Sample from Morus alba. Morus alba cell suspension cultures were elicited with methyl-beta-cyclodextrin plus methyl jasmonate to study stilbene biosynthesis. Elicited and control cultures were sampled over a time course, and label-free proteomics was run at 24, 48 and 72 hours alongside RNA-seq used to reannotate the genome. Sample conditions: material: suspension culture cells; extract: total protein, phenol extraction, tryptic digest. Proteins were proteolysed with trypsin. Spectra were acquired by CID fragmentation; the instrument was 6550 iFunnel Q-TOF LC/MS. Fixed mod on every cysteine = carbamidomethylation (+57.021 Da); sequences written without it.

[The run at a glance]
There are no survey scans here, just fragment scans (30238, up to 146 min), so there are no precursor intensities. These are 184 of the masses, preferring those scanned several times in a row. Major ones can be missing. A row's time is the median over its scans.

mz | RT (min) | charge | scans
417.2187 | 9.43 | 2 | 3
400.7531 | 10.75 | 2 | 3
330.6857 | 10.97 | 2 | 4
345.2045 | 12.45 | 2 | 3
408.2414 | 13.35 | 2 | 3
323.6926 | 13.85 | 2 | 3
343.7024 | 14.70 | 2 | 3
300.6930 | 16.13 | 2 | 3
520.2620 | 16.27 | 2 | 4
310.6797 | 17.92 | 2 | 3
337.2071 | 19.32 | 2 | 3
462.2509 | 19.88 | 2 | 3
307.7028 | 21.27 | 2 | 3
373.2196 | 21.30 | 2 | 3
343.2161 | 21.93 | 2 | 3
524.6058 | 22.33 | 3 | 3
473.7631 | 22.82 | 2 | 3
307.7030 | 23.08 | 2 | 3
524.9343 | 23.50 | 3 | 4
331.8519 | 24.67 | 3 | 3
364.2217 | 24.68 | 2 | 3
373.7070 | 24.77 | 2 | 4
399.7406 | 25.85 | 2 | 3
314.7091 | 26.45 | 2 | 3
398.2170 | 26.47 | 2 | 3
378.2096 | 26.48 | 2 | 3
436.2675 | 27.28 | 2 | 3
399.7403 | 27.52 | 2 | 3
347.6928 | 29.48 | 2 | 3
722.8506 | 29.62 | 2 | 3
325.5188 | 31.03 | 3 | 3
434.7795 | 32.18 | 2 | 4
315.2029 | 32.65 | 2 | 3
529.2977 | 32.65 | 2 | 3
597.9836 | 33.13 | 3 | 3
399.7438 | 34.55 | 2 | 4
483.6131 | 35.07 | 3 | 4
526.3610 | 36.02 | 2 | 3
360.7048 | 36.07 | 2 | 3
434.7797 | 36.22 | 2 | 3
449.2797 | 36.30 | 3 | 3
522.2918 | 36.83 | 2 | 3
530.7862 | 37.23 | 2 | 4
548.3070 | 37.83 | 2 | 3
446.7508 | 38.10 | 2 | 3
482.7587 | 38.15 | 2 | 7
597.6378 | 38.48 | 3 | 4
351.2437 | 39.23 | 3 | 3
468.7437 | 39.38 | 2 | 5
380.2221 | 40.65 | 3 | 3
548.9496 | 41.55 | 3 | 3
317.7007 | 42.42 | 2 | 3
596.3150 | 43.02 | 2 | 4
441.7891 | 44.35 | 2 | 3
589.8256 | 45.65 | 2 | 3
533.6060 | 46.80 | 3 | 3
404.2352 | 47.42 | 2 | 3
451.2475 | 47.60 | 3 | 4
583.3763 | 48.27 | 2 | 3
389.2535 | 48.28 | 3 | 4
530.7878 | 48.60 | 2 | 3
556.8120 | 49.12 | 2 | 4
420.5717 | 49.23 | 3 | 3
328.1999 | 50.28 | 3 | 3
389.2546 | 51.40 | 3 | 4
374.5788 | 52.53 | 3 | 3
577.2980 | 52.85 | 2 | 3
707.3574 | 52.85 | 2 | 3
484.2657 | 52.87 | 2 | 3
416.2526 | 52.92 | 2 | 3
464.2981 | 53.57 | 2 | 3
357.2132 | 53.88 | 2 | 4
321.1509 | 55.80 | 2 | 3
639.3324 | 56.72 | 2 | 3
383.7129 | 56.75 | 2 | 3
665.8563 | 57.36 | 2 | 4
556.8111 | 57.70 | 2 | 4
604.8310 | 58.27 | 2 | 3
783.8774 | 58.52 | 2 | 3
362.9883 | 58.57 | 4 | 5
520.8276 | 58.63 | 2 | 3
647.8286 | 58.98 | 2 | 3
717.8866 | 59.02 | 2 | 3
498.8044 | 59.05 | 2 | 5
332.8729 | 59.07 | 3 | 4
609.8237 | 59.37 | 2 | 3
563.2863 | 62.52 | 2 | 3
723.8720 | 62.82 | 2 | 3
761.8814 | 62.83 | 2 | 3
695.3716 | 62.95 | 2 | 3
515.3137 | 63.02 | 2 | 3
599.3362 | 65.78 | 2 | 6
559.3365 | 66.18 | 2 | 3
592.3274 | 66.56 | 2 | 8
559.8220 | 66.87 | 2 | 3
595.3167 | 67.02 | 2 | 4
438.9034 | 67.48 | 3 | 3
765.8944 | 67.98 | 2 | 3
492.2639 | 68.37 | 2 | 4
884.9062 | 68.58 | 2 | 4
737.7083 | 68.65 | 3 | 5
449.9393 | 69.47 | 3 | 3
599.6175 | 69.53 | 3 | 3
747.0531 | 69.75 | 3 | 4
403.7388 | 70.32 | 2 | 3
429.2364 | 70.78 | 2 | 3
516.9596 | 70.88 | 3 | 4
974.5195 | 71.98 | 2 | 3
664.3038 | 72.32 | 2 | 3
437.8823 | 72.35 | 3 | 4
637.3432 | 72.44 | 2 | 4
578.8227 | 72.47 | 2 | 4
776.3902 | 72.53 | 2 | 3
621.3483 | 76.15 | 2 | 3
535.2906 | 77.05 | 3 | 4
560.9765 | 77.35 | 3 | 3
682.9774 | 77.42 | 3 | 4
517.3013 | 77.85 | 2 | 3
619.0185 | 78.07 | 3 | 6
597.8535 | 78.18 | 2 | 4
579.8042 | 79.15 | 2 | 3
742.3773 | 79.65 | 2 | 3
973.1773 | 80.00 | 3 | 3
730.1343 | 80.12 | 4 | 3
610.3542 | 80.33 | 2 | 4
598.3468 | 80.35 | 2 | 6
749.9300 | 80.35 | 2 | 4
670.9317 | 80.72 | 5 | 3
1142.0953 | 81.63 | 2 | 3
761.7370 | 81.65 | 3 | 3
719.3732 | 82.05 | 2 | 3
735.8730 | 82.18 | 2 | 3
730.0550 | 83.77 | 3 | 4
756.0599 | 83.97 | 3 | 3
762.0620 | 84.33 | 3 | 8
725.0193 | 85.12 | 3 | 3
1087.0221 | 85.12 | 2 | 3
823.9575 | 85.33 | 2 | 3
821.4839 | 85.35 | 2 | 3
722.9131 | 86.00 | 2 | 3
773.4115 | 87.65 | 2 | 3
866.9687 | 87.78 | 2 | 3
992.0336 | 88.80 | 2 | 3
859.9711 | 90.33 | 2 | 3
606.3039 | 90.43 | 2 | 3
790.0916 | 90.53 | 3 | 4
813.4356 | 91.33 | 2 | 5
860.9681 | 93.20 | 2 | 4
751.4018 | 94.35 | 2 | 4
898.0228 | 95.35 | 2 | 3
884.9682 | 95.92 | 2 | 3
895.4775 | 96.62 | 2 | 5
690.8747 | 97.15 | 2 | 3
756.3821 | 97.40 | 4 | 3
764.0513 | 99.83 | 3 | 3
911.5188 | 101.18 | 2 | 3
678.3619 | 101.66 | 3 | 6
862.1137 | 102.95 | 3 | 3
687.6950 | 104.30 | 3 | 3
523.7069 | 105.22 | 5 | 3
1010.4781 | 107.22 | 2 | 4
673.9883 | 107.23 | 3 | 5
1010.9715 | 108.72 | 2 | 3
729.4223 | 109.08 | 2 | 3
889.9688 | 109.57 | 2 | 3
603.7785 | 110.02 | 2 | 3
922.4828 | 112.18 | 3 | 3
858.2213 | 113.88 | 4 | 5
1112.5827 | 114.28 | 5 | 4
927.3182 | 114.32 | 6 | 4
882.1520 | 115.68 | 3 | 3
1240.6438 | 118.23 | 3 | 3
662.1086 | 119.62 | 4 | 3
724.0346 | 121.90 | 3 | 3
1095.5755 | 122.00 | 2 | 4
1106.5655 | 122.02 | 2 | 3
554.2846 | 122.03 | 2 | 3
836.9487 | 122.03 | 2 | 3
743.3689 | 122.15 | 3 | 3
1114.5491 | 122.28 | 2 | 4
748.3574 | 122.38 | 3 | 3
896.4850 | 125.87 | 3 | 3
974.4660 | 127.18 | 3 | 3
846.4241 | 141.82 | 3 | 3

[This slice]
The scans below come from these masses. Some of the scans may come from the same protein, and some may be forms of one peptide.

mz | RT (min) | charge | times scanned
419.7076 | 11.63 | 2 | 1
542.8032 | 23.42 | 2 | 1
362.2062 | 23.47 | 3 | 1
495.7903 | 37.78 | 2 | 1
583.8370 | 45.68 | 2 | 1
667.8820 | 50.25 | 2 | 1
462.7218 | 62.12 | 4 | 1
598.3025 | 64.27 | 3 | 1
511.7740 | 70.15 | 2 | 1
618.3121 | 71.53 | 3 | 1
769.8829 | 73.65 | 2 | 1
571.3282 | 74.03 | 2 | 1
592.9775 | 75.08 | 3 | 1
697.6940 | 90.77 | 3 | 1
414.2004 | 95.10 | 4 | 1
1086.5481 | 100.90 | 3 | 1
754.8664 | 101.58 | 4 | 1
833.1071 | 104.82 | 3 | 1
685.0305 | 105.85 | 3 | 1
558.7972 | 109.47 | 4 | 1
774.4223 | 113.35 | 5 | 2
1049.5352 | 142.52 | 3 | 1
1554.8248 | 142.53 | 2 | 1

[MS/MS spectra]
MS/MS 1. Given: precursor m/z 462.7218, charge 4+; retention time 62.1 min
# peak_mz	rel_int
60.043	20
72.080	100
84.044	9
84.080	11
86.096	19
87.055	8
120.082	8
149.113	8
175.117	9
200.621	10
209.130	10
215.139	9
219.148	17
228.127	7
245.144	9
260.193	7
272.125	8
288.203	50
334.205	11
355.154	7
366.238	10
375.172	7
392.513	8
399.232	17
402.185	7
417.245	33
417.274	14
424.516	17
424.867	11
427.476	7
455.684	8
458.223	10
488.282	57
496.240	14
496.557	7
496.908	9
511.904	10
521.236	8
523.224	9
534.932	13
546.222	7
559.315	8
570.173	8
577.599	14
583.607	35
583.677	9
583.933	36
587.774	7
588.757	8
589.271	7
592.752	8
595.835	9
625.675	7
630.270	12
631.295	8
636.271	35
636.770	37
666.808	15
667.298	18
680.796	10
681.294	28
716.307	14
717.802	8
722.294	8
Peptide call: VFDKDQNGFISAAELR with a calcium ion in place of two protons (+37.947 Da); the site is not settled - tentative, 40%
Annotated peaks:
* 60.043 = immonium S
* 72.080 = immonium V
* 84.044 = immonium E-H2O
* 84.080 = immonium K-NH3
* 86.096 = immonium L/I
* 87.055 = immonium N
* 120.082 = immonium F
* 175.117 = y1
* 209.130 = y3(2+)
* 219.148 = a2
* 272.125 = internal-AAE
* 288.203 = y2
* 399.232 = y3-H2O
* 417.245 = y3
* 458.223 = parent-H2O(4+)
* 488.282 = y4
* 559.315 = y5
* 583.607 = y15(3+)
* 592.752 = b10-H2O(2+)
* 636.271 = b11-H2O(2+)
* 636.770 = b11-NH3(2+)
* 680.796 = b12(2+)
* 716.307 = b13(2+)

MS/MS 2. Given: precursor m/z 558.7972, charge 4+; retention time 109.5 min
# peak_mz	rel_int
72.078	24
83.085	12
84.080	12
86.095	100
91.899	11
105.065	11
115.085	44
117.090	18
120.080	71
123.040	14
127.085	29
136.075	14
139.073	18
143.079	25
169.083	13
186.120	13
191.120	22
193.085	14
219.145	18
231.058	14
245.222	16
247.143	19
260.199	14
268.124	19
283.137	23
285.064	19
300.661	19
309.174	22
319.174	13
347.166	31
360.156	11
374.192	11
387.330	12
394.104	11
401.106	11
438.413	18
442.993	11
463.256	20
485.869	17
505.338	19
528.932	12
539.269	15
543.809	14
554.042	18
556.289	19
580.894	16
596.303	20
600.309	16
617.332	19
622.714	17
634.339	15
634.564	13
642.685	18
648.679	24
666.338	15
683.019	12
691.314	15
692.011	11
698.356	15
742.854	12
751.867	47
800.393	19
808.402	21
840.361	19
Peptide call: no reliable match

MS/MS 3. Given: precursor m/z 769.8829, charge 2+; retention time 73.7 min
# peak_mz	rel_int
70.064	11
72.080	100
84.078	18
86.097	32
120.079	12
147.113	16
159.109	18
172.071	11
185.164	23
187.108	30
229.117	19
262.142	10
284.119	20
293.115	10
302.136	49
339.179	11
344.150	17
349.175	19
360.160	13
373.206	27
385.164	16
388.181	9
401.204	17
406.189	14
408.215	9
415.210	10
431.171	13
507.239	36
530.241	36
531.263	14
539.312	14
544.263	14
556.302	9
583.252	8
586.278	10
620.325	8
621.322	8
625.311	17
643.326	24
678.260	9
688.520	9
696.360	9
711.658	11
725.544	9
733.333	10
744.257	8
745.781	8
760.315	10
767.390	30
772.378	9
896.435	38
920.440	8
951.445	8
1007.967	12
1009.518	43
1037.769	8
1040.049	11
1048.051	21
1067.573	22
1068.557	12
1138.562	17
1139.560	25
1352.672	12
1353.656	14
Peptide call: VSDVELEFLTGSDK - firm, 99%
Annotated peaks:
* 72.080 = immonium V
* 86.097 = immonium L/I
* 120.079 = immonium F
* 147.113 = y1
* 187.108 = b2
* 229.117 = internal-VE
* 262.142 = y2
* 284.119 = b3-H2O
* 302.136 = b3
* 349.175 = y3
* 373.206 = a4
* 388.181 = y4-H2O
* 401.204 = b4
* 406.189 = y4
* 507.239 = y5
* 530.241 = b5
* 620.325 = y6
* 625.311 = b6-H2O
* 643.326 = b6
* 767.390 = y7
* 772.378 = b7
* 896.435 = y8
* 1009.518 = y9
* 1138.562 = y10
* 1352.672 = y12

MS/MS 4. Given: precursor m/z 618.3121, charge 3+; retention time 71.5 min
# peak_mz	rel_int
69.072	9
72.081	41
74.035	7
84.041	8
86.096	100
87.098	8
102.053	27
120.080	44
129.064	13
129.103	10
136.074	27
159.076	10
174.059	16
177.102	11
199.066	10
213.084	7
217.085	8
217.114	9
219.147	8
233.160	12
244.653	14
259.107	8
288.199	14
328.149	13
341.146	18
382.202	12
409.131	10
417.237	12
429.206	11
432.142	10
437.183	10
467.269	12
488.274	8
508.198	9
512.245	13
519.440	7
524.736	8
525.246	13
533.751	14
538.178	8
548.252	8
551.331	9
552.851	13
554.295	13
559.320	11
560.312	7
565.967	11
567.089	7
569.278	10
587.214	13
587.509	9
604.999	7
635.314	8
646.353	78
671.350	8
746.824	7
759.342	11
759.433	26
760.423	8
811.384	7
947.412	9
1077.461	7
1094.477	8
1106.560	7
Peptide call: VFDK[Carbamyl]DQNGFISAAELR - speculative, 30% or [Carbamyl]-VFDKDQNGFISAAELR - speculative, 10%
Annotated peaks, assuming the first:
* 72.081 = immonium V
* 86.096 = immonium L/I
* 87.098 = immonium L/I isotope
* 102.053 = immonium E
* 120.080 = immonium F
* 159.076 = internal-SA
* 219.147 = a2
* 288.199 = y2
* 417.237 = y3
* 437.183 = b7-NH3(2+)
* 488.274 = y4
* 559.320 = y5
* 646.353 = y6
* 759.342 = b6-NH3
* 759.433 = y7
* 947.412 = b8
* 1077.461 = b9-NH3
* 1094.477 = b9

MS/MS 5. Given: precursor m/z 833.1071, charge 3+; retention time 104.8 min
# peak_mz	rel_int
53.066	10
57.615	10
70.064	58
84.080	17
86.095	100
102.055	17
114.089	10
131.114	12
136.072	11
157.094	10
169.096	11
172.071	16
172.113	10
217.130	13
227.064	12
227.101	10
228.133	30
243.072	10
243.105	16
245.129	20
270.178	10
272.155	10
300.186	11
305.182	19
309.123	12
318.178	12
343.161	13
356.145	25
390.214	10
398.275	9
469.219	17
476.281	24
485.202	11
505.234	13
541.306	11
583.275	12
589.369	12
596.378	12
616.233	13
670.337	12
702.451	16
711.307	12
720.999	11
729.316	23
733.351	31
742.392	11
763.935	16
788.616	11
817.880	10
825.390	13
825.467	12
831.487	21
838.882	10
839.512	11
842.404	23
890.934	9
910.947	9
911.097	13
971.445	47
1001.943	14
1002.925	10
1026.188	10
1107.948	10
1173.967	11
Peptide call: NPSADMLLEPEELNLELIK[Carbamyl]SAK - speculative, 35%
Annotated peaks:
* 70.064 = immonium P
* 84.080 = immonium K-NH3
* 86.095 = immonium L/I
* 102.055 = immonium E
* 305.182 = y3
* 356.145 = internal-EPE
* 398.275 = internal-LIK[Carbamyl]
* 476.281 = y4
* 485.202 = b5
* 589.369 = y5
* 616.233 = b6
* 702.451 = y6
* 711.307 = b7-H2O
* 729.316 = b7
* 763.935 = y13(2+)
* 825.390 = b8-NH3
* 831.487 = y7
* 842.404 = b8
* 971.445 = b9

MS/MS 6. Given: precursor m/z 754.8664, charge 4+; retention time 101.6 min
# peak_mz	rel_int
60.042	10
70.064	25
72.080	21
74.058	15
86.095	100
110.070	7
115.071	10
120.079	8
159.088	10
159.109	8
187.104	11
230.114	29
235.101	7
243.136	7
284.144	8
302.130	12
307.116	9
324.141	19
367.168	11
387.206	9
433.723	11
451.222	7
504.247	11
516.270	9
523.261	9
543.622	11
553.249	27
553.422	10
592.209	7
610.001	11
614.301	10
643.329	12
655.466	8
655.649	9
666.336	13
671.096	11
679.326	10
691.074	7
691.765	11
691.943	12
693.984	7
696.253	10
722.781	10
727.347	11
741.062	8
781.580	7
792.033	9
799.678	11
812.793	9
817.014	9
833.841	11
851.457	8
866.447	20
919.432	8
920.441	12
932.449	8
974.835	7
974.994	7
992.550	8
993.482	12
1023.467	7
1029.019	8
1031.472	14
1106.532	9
Against scan 3, the neutral mass is about 1477.69 Da heavier. Recurring here: scan 3's b2, b3 and b6.
Peptide call: VSDVELEFLTGSDKIDDESALSLWHPN - good, 90%
Annotated peaks:
* 70.064 = immonium P
* 72.080 = immonium V
* 86.095 = immonium L/I
* 110.070 = immonium H
* 120.079 = immonium F
* 159.088 = immonium W
* 159.109 = a2
* 187.104 = b2
* 230.114 = y2
* 302.130 = b3
* 324.141 = internal-WH
* 367.168 = y3
* 433.723 = y7(2+)
* 504.247 = y9-NH3(2+)
* 553.249 = y4
* 643.329 = b6
* 666.336 = y5
* 792.033 = y21(3+)
* 866.447 = y7
* 919.432 = b8
* 920.441 = y8-NH3
* 932.449 = b17(2+)
* 1031.472 = b19-H2O(2+)

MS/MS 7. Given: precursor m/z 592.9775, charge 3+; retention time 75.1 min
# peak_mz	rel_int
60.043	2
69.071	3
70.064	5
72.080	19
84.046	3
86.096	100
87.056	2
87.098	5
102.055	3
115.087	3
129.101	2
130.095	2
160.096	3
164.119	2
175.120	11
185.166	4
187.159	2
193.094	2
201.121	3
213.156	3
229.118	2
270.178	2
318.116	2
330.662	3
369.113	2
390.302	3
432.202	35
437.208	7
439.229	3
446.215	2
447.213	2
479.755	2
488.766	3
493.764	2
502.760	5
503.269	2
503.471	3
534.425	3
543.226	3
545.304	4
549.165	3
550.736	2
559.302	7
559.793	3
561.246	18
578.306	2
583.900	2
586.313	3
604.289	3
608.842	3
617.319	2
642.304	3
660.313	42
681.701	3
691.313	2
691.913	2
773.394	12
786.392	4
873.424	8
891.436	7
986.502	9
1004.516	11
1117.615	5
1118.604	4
Peptide call: VFHYGSISLIVEPCR - firm, 99%
Annotated peaks:
* 60.043 = immonium S
* 70.064 = immonium P
* 72.080 = immonium V
* 84.046 = immonium E-H2O
* 86.096 = immonium L/I
* 87.098 = immonium L/I isotope
* 102.055 = immonium E
* 175.120 = y1
* 201.121 = internal-SI
* 229.118 = internal-VE
* 330.662 = y5(2+)
* 432.202 = y3
* 437.208 = b8-H2O(2+)
* 446.215 = b8(2+)
* 493.764 = b9-H2O(2+)
* 502.760 = b9(2+)
* 543.226 = y4-H2O
* 559.302 = b10(2+)
* 561.246 = y4
* 578.306 = y10-H2O(2+)
* 604.289 = b5
* 608.842 = b11(2+)
* 642.304 = y5-H2O
* 660.313 = y5
* 691.313 = b6
* 773.394 = y6
* 786.392 = b7-H2O
* 873.424 = b8-H2O
* 891.436 = b8
* 986.502 = b9-H2O
* 1004.516 = b9
* 1117.615 = b10

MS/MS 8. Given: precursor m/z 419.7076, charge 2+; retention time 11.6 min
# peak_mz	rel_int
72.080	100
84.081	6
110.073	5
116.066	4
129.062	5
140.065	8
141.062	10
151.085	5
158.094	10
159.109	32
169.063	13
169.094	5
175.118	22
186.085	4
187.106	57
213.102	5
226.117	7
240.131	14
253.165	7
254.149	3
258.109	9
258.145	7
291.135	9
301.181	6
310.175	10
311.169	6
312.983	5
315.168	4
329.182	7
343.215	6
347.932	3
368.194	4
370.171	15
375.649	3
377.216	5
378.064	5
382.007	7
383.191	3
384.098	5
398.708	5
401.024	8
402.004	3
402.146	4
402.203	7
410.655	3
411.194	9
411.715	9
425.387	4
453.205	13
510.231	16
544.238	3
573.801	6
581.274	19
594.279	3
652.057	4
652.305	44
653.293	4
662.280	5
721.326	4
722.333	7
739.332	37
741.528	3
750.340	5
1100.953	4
Peptide call: VSAAGYDR - firm, 99%
Annotated peaks:
* 72.080 = immonium V
* 158.094 = y1-NH3
* 175.118 = y1
* 187.106 = b2
* 240.131 = b3-H2O
* 258.145 = b3
* 291.135 = y5(2+)
* 311.169 = b4-H2O
* 329.182 = b4
* 368.194 = b5-H2O
* 370.171 = y7(2+)
* 411.194 = parent-NH3(2+)
* 453.205 = y3
* 510.231 = y4
* 581.274 = y5
* 652.305 = y6
* 721.326 = y7-H2O
* 739.332 = y7

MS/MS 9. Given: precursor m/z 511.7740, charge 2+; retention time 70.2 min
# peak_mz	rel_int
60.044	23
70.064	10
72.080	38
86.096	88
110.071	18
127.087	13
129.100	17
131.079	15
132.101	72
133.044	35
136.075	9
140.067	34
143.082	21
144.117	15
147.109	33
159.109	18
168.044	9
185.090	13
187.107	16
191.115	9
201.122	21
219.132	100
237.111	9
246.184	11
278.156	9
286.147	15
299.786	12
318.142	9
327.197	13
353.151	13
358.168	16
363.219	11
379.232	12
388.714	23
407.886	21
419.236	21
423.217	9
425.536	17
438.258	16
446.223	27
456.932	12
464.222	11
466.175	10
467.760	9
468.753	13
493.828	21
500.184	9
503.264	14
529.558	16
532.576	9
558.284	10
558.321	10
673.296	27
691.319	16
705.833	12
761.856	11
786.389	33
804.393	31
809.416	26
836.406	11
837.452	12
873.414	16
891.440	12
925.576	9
Peptide call: no reliable match

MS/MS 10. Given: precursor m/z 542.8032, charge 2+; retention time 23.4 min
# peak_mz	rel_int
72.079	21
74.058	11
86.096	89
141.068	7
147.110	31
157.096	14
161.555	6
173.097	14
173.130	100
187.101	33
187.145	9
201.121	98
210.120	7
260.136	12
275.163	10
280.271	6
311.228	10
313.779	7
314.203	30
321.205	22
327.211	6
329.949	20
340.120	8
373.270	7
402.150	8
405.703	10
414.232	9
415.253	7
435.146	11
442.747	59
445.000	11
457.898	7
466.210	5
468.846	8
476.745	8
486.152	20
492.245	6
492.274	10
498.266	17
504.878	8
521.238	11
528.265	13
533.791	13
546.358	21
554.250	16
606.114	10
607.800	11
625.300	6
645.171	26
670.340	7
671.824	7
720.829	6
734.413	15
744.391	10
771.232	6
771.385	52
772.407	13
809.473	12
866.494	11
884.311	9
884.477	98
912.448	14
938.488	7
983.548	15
Peptide call: TVITSDHALK - good, 95%
Annotated peaks:
* 72.079 = immonium V
* 74.058 = a1
* 86.096 = immonium L/I
* 147.110 = y1
* 173.130 = a2
* 201.121 = b2
* 314.203 = b3
* 340.120 = internal-SDH
* 415.253 = b4
* 442.747 = y8(2+)
* 492.274 = y9(2+)
* 533.791 = parent-H2O(2+)
* 670.340 = y6
* 771.385 = y7
* 884.477 = y8
* 938.488 = b9
* 983.548 = y9

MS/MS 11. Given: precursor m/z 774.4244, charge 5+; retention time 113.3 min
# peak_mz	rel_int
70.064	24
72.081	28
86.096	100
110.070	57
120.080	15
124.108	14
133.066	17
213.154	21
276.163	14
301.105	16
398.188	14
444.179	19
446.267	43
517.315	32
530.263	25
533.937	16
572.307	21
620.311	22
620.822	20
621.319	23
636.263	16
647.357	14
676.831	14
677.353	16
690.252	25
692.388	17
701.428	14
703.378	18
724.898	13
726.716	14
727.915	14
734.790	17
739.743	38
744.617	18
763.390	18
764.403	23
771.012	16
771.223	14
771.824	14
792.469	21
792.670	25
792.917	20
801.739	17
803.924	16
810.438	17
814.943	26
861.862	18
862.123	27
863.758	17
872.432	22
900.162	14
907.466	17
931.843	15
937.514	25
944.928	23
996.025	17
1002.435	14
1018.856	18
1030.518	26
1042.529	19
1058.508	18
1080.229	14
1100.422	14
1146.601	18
Peptide call: unknown

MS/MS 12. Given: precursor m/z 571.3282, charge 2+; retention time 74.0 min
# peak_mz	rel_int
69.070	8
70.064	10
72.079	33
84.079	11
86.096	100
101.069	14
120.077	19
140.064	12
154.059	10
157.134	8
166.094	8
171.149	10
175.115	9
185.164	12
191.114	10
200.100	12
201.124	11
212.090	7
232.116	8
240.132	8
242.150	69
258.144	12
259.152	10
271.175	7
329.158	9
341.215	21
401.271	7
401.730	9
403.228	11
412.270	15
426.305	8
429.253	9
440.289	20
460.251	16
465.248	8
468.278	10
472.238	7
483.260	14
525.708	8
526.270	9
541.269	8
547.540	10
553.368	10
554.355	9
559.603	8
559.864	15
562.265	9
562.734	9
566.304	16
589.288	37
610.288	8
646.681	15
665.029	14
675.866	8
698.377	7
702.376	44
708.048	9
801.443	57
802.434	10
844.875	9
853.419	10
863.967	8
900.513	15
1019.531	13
Peptide call: GALVVLEGLDR - good, 90%
Annotated peaks:
* 72.079 = immonium V
* 86.096 = immonium L/I
* 101.069 = a2
* 242.150 = b3
* 341.215 = b4
* 403.228 = y3
* 440.289 = b5
* 460.251 = y4
* 553.368 = b6
* 589.288 = y5
* 702.376 = y6
* 801.443 = y7
* 900.513 = y8

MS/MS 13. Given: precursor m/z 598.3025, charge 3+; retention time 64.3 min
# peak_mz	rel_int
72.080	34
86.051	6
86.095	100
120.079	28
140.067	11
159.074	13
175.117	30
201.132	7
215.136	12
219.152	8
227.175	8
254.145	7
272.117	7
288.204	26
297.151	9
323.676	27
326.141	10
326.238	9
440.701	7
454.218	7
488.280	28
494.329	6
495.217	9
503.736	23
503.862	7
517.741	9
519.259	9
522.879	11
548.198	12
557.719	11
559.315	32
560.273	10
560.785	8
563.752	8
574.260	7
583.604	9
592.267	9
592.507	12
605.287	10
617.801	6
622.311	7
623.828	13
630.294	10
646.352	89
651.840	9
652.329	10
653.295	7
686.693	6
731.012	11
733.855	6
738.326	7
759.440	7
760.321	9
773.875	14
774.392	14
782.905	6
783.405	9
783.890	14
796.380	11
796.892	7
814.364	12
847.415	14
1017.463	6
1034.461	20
Peptide call: VFDKDQ[Ammonia-loss]NGFISAAELR - tentative, 55% or VFDKDQN[Ammonia-loss]GFISAAELR - speculative, 15%
Annotated peaks, assuming the first:
* 72.080 = immonium V
* 86.095 = immonium L/I
* 120.079 = immonium F
* 175.117 = y1
* 219.152 = a2
* 288.204 = y2
* 323.676 = y6(2+)
* 488.280 = y4
* 517.741 = b9(2+)
* 559.315 = y5
* 605.287 = b5
* 617.801 = b11(2+)
* 646.352 = y6
* 652.329 = y12(2+)
* 759.440 = y7
* 773.875 = y14(2+)
* 847.415 = y15(2+)
* 1034.461 = b9

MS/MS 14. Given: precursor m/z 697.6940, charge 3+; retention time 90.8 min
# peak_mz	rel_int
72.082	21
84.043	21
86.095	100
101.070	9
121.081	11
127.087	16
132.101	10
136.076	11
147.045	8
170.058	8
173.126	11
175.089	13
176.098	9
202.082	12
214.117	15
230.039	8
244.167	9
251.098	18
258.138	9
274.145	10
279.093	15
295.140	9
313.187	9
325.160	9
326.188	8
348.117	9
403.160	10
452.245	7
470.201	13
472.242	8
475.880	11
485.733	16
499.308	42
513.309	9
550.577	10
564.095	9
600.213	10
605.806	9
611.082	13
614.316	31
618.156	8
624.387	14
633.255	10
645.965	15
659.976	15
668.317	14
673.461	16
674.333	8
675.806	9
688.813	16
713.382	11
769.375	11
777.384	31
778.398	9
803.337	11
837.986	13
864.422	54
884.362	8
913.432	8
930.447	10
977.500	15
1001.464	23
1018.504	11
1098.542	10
Peptide call: AMEVAK[Carbamyl]EAGALLSYDPNLR - speculative, 35%
Annotated peaks:
* 72.082 = immonium V
* 84.043 = immonium E-H2O
* 86.095 = immonium L/I
* 136.076 = immonium Y
* 175.089 = a2
* 313.187 = internal-AGAL
* 499.308 = y4
* 605.806 = b12-NH3(2+)
* 614.316 = y5
* 777.384 = y6
* 864.422 = y7
* 930.447 = b9
* 977.500 = y8
* 1001.464 = b10

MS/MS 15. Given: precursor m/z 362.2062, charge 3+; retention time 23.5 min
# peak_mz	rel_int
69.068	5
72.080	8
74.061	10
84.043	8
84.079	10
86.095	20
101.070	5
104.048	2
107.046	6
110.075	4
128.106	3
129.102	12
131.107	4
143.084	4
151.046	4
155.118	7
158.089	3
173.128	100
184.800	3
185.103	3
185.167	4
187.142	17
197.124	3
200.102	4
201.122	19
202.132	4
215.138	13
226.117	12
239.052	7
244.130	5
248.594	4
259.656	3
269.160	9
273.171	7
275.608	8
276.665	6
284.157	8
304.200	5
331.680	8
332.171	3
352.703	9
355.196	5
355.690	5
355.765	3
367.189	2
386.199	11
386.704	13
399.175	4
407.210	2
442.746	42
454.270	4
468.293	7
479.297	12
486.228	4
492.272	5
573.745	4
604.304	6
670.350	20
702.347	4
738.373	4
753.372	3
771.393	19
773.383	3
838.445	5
The same neutral mass as scan 10, in a different charge state and at about the same time. The peaks in common include scan 10's b2, y6, y7, y8(2+) and y9(2+).
Peptide call: TVITSDHALK - firm, 99%
Annotated peaks:
* 72.080 = immonium V
* 74.061 = y1(2+)
* 84.079 = immonium K-NH3
* 86.095 = immonium L/I
* 129.102 = y1-H2O
* 173.128 = a2
* 187.142 = internal-IT-CO
* 201.122 = b2
* 215.138 = internal-IT
* 386.199 = y7(2+)
* 442.746 = y8(2+)
* 468.293 = y4
* 492.272 = y9(2+)
* 670.350 = y6
* 753.372 = y7-H2O
* 771.393 = y7

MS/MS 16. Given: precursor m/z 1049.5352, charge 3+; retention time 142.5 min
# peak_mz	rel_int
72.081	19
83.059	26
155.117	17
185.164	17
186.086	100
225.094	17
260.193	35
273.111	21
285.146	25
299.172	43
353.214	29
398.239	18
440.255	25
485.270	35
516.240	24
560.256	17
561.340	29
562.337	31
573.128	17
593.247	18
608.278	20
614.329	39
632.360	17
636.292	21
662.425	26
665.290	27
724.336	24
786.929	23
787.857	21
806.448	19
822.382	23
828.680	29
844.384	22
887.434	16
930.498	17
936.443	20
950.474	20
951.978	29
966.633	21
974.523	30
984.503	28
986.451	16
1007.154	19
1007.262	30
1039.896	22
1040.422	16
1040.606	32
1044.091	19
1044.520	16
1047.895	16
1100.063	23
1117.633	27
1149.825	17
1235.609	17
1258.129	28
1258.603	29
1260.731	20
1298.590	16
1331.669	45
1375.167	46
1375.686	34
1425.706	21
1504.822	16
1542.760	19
Peptide call: GQIVSFGEMLIDFVPTVSGVSLAEAPGFLK and a potassium ion in place of a proton (+37.956 Da), position not fixed by the fragments - tentative, 40%
Annotated peaks:
* 72.081 = immonium V
* 186.086 = b2
* 260.193 = y2
* 299.172 = b3
* 398.239 = b4
* 485.270 = b5
* 561.340 = y5
* 614.329 = b6-H2O
* 786.929 = y16(2+)
* 1044.520 = b10-H2O
* 1258.129 = y24(2+)
* 1331.669 = y25(2+)
* 1375.167 = y26(2+)

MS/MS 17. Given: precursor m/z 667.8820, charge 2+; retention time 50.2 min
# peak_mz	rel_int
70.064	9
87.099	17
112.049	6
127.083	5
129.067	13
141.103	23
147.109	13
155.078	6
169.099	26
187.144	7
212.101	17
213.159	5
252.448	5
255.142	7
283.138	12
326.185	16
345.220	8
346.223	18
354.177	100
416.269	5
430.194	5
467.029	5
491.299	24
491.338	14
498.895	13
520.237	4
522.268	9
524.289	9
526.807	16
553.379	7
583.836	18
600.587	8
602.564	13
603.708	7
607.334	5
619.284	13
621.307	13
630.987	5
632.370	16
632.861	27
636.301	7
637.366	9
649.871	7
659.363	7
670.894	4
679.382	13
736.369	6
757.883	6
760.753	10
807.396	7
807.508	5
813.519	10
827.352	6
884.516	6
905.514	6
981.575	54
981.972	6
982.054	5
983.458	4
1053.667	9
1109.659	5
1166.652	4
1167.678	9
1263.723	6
Peptide call: APGGAPANVAIAVAR - firm, 99%
Annotated peaks:
* 70.064 = immonium P
* 129.067 = internal-GA
* 141.103 = a2
* 169.099 = b2
* 283.138 = b4
* 326.185 = a5
* 345.220 = y3
* 354.177 = b5
* 416.269 = y4
* 491.299 = y10(2+)
* 522.268 = b7
* 526.807 = y11(2+)
* 583.836 = y13(2+)
* 619.284 = b8-NH3
* 632.370 = y14(2+)
* 636.301 = b8
* 659.363 = parent-NH3(2+)
* 884.516 = y9
* 981.575 = y10
* 1109.659 = y12
* 1166.652 = y13
* 1263.723 = y14

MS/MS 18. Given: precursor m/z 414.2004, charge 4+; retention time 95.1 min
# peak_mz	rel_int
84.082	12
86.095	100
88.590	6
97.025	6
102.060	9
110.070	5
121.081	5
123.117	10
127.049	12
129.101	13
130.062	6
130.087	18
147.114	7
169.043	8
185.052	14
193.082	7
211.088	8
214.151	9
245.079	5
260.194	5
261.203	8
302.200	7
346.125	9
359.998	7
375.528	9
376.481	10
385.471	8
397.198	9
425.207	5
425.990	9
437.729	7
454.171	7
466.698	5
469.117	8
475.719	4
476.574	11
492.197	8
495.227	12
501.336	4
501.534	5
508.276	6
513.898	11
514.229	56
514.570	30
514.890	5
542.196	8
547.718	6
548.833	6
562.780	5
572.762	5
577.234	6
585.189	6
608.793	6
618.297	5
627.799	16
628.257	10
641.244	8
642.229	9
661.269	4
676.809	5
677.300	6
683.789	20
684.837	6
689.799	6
Peptide call: unassigned

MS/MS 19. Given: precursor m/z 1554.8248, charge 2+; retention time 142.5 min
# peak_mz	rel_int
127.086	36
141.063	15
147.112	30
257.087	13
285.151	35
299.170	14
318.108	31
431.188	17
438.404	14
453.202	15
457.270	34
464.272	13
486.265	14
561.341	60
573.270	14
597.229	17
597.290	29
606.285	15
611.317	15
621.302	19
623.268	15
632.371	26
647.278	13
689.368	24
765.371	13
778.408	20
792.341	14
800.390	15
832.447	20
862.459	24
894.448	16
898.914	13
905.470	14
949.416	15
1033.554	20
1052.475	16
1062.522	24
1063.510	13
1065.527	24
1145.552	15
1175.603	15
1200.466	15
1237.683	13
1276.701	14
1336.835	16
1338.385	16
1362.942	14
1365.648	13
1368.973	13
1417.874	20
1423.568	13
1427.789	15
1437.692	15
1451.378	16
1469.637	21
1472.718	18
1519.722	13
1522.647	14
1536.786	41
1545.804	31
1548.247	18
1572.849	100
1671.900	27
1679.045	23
Peptide call: GQIVSFGEMLIDFVPTVSGVSLAEAPGFLK - good, 90%
Annotated peaks:
* 147.112 = y1
* 299.170 = b3
* 318.108 = internal-GEM
* 561.341 = y5
* 632.371 = y6
* 689.368 = b7
* 778.408 = y16-NH3(2+)
* 800.390 = b8-H2O
* 832.447 = y8
* 1062.522 = b10
* 1175.603 = b11
* 1437.692 = b13
* 1519.722 = b14-NH3
* 1536.786 = b14
* 1545.804 = parent-H2O(2+)
* 1572.849 = y16
* 1671.900 = y17

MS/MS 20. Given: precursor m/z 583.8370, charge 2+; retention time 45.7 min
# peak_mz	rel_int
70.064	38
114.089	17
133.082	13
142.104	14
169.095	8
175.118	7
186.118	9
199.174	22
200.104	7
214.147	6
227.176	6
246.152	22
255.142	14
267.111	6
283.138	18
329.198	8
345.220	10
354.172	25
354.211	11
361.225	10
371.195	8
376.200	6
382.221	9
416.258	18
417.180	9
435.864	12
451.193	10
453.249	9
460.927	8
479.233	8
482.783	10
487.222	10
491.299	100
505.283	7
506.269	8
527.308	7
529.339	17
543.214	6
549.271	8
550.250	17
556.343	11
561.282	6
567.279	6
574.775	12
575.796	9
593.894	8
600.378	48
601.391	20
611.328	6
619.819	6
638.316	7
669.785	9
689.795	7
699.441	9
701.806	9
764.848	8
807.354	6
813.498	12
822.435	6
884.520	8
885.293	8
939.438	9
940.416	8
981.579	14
Against scan 17, this peptide measures about 168.09 Da lighter. The peaks in common include that scan's y3, y4, y9, y10 and y10(2+). Moved by the same mass: scan 17's b7 to 354.172 (b5 here).
Peptide call: GGAPANVAIAVAR - firm, 99%
Annotated peaks:
* 70.064 = immonium P
* 169.095 = internal-AP
* 175.118 = y1
* 246.152 = y2
* 255.142 = a4
* 283.138 = b4
* 345.220 = y3
* 354.172 = b5
* 416.258 = y4
* 451.193 = b6-NH3
* 482.783 = y10-NH3(2+)
* 491.299 = y10(2+)
* 529.339 = y5
* 549.271 = b7-H2O
* 550.250 = b7-NH3
* 567.279 = b7
* 600.378 = y6
* 638.316 = b8
* 699.441 = y7
* 813.498 = y8
* 822.435 = b10
* 884.520 = y9
* 981.579 = y10

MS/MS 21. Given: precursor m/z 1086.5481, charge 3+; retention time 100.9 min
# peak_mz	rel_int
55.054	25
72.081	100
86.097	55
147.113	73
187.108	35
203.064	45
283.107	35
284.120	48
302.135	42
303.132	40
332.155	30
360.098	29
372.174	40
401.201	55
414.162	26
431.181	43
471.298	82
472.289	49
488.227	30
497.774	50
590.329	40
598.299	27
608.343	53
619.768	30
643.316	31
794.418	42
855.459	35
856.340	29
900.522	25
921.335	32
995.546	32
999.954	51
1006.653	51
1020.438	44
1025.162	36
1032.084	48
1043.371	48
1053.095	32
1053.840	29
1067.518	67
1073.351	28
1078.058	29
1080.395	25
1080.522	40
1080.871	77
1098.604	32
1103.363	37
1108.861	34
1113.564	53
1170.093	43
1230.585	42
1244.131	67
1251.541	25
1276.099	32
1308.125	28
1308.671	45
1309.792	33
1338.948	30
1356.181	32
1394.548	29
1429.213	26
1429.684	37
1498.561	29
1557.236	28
Relative to scan 6, the neutral mass is about 241.19 Da heavier. Shared peaks include that scan's b2 and b3. Moved by the same mass: scan 6's y2 to 471.298 (y4 here), y3 to 608.343 (y5 here), y4 to 794.418 (y6 here).
Peptide call: VSDVELEFLTGSDKIDDESALSLWHPNLK - good, 90%
Annotated peaks:
* 72.081 = immonium V
* 86.097 = immonium L/I
* 147.113 = y1
* 187.108 = b2
* 284.120 = b3-H2O
* 302.135 = b3
* 372.174 = internal-ELE
* 401.201 = b4
* 471.298 = y4
* 497.774 = y8(2+)
* 608.343 = y5
* 794.418 = y6
* 1080.522 = parent-H2O(3+)
* 1080.871 = parent-NH3(3+)
* 1113.564 = y20(2+)
* 1170.093 = y21(2+)
* 1356.181 = y24-NH3(2+)
* 1429.213 = y25(2+)

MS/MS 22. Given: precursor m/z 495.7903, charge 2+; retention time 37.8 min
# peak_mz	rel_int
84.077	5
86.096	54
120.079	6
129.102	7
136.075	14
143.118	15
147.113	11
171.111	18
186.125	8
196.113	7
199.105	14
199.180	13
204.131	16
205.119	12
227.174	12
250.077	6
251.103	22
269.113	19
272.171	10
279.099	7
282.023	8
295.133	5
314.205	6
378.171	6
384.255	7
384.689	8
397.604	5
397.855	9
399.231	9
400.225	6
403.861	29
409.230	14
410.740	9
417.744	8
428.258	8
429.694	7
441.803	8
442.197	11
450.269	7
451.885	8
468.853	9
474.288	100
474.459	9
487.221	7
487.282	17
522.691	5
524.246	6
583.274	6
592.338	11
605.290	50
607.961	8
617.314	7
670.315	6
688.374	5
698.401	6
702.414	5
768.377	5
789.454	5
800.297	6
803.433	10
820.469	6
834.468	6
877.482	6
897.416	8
Peptide call: LGGK[Carbamyl]AAFVGK - good, 90%
Annotated peaks:
* 86.096 = immonium L/I
* 120.079 = immonium F
* 129.102 = y1-H2O
* 143.118 = a2
* 147.113 = y1
* 171.111 = b2
* 204.131 = y2
* 399.231 = b4
* 410.740 = y8(2+)
* 450.269 = y4
* 487.282 = parent-NH3(2+)
* 592.338 = y6
* 688.374 = b7
* 803.433 = y8-NH3
* 820.469 = y8
* 877.482 = y9

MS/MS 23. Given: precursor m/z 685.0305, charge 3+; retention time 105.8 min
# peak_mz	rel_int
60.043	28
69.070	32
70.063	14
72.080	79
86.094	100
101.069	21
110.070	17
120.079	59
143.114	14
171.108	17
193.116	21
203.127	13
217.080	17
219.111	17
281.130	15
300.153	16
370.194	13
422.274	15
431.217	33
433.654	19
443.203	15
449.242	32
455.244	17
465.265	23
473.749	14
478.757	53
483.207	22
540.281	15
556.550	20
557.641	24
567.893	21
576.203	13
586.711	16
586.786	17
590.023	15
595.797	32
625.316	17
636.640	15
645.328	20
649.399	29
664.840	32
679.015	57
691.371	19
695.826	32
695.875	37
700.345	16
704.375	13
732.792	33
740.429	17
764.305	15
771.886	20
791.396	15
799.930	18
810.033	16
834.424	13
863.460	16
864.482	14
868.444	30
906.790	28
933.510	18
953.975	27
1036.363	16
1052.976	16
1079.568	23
Peptide call: FAVHAHPTLSEVLDELFK - firm, 99%
Annotated peaks:
* 60.043 = immonium S
* 70.063 = immonium P
* 72.080 = immonium V
* 86.094 = immonium L/I
* 110.070 = immonium H
* 120.079 = immonium F
* 217.080 = internal-SE
* 219.111 = b2
* 431.217 = b8(2+)
* 455.244 = b4
* 478.757 = b9-H2O(2+)
* 540.281 = y9(2+)
* 586.786 = b11-H2O(2+)
* 595.797 = b11(2+)
* 645.328 = b12(2+)
* 679.015 = parent-H2O(3+)
* 695.875 = y12(2+)
* 791.396 = y14-NH3(2+)
* 799.930 = y14(2+)
* 868.444 = y15(2+)
* 953.975 = b17(2+)
* 1079.568 = y9

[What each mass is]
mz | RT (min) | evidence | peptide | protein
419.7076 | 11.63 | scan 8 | VSAAGYDR | dihydrolipoyl dehydrogenase (W9QVW5)
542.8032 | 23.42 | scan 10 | TVITSDHALK | dihydrolipoyl dehydrogenase (W9QVW5)
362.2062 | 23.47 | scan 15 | TVITSDHALK | dihydrolipoyl dehydrogenase (W9QVW5)
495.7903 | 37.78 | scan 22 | LGGK[Carbamyl]AAFVGK | fructokinase (W9RP12)
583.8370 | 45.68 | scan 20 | GGAPANVAIAVAR | fructokinase (W9RP12)
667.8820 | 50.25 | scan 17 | APGGAPANVAIAVAR | fructokinase (W9RP12)
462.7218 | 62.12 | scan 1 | VFDKDQNGFISAAELR + a calcium ion in place of two protons (+37.947 Da) (site open) (only a guess) | Calmodulin-related protein (W9SI08), if the peptide is right
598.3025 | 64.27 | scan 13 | VFDKDQ[Ammonia-loss]NGFISAAELR (uncertain) | Calmodulin-related protein (W9SI08), if the peptide is right
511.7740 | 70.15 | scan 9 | unassigned | -
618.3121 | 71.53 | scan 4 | VFDK[Carbamyl]DQNGFISAAELR (only a guess) | Calmodulin-related protein (W9SI08), if the peptide is right
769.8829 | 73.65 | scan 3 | VSDVELEFLTGSDK | fructokinase (W9RP12)
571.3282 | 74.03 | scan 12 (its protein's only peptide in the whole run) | GALVVLEGLDR | Thymidylate kinase (W9S4H8) (rests on one peptide)
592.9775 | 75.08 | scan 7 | VFHYGSISLIVEPCR | fructokinase (W9RP12)
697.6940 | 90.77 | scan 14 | AMEVAK[Carbamyl]EAGALLSYDPNLR (only a guess) | fructokinase (W9RP12), if the peptide is right
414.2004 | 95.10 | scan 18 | unassigned | -
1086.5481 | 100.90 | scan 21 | VSDVELEFLTGSDKIDDESALSLWHPNLK | fructokinase (W9RP12)
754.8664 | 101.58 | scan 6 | VSDVELEFLTGSDKIDDESALSLWHPN | fructokinase (W9RP12)
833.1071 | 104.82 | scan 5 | NPSADMLLEPEELNLELIK[Carbamyl]SAK (only a guess) | fructokinase (W9RP12), if the peptide is right
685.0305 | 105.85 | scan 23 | FAVHAHPTLSEVLDELFK | dihydrolipoyl dehydrogenase (W9QVW5)
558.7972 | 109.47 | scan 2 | unassigned | -
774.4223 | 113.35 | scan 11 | unassigned | -
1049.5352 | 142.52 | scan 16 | GQIVSFGEMLIDFVPTVSGVSLAEAPGFLK with a potassium ion in place of a proton (+37.956 Da); the site is not settled (only a guess) | fructokinase (W9RP12), if the peptide is right
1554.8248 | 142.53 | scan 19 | GQIVSFGEMLIDFVPTVSGVSLAEAPGFLK | fructokinase (W9RP12)

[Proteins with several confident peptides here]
- Scans 3, 6, 7, 17, 19, 20, 21 and 22: 8 peptides of fructokinase (L484_003616, W9RP12, Morus notabilis). These scans cover residues 12-66, 140-154 and 204-232 of its 330 residues. Scans 5, 14 and 16 may belong here too.
- Scans 8, 10, 15 and 23: 3 peptides of dihydrolipoyl dehydrogenase (L484_007729, W9QVW5, Morus notabilis). These scans cover residues 155-162, 237-246 and 531-548 of its 566 residues.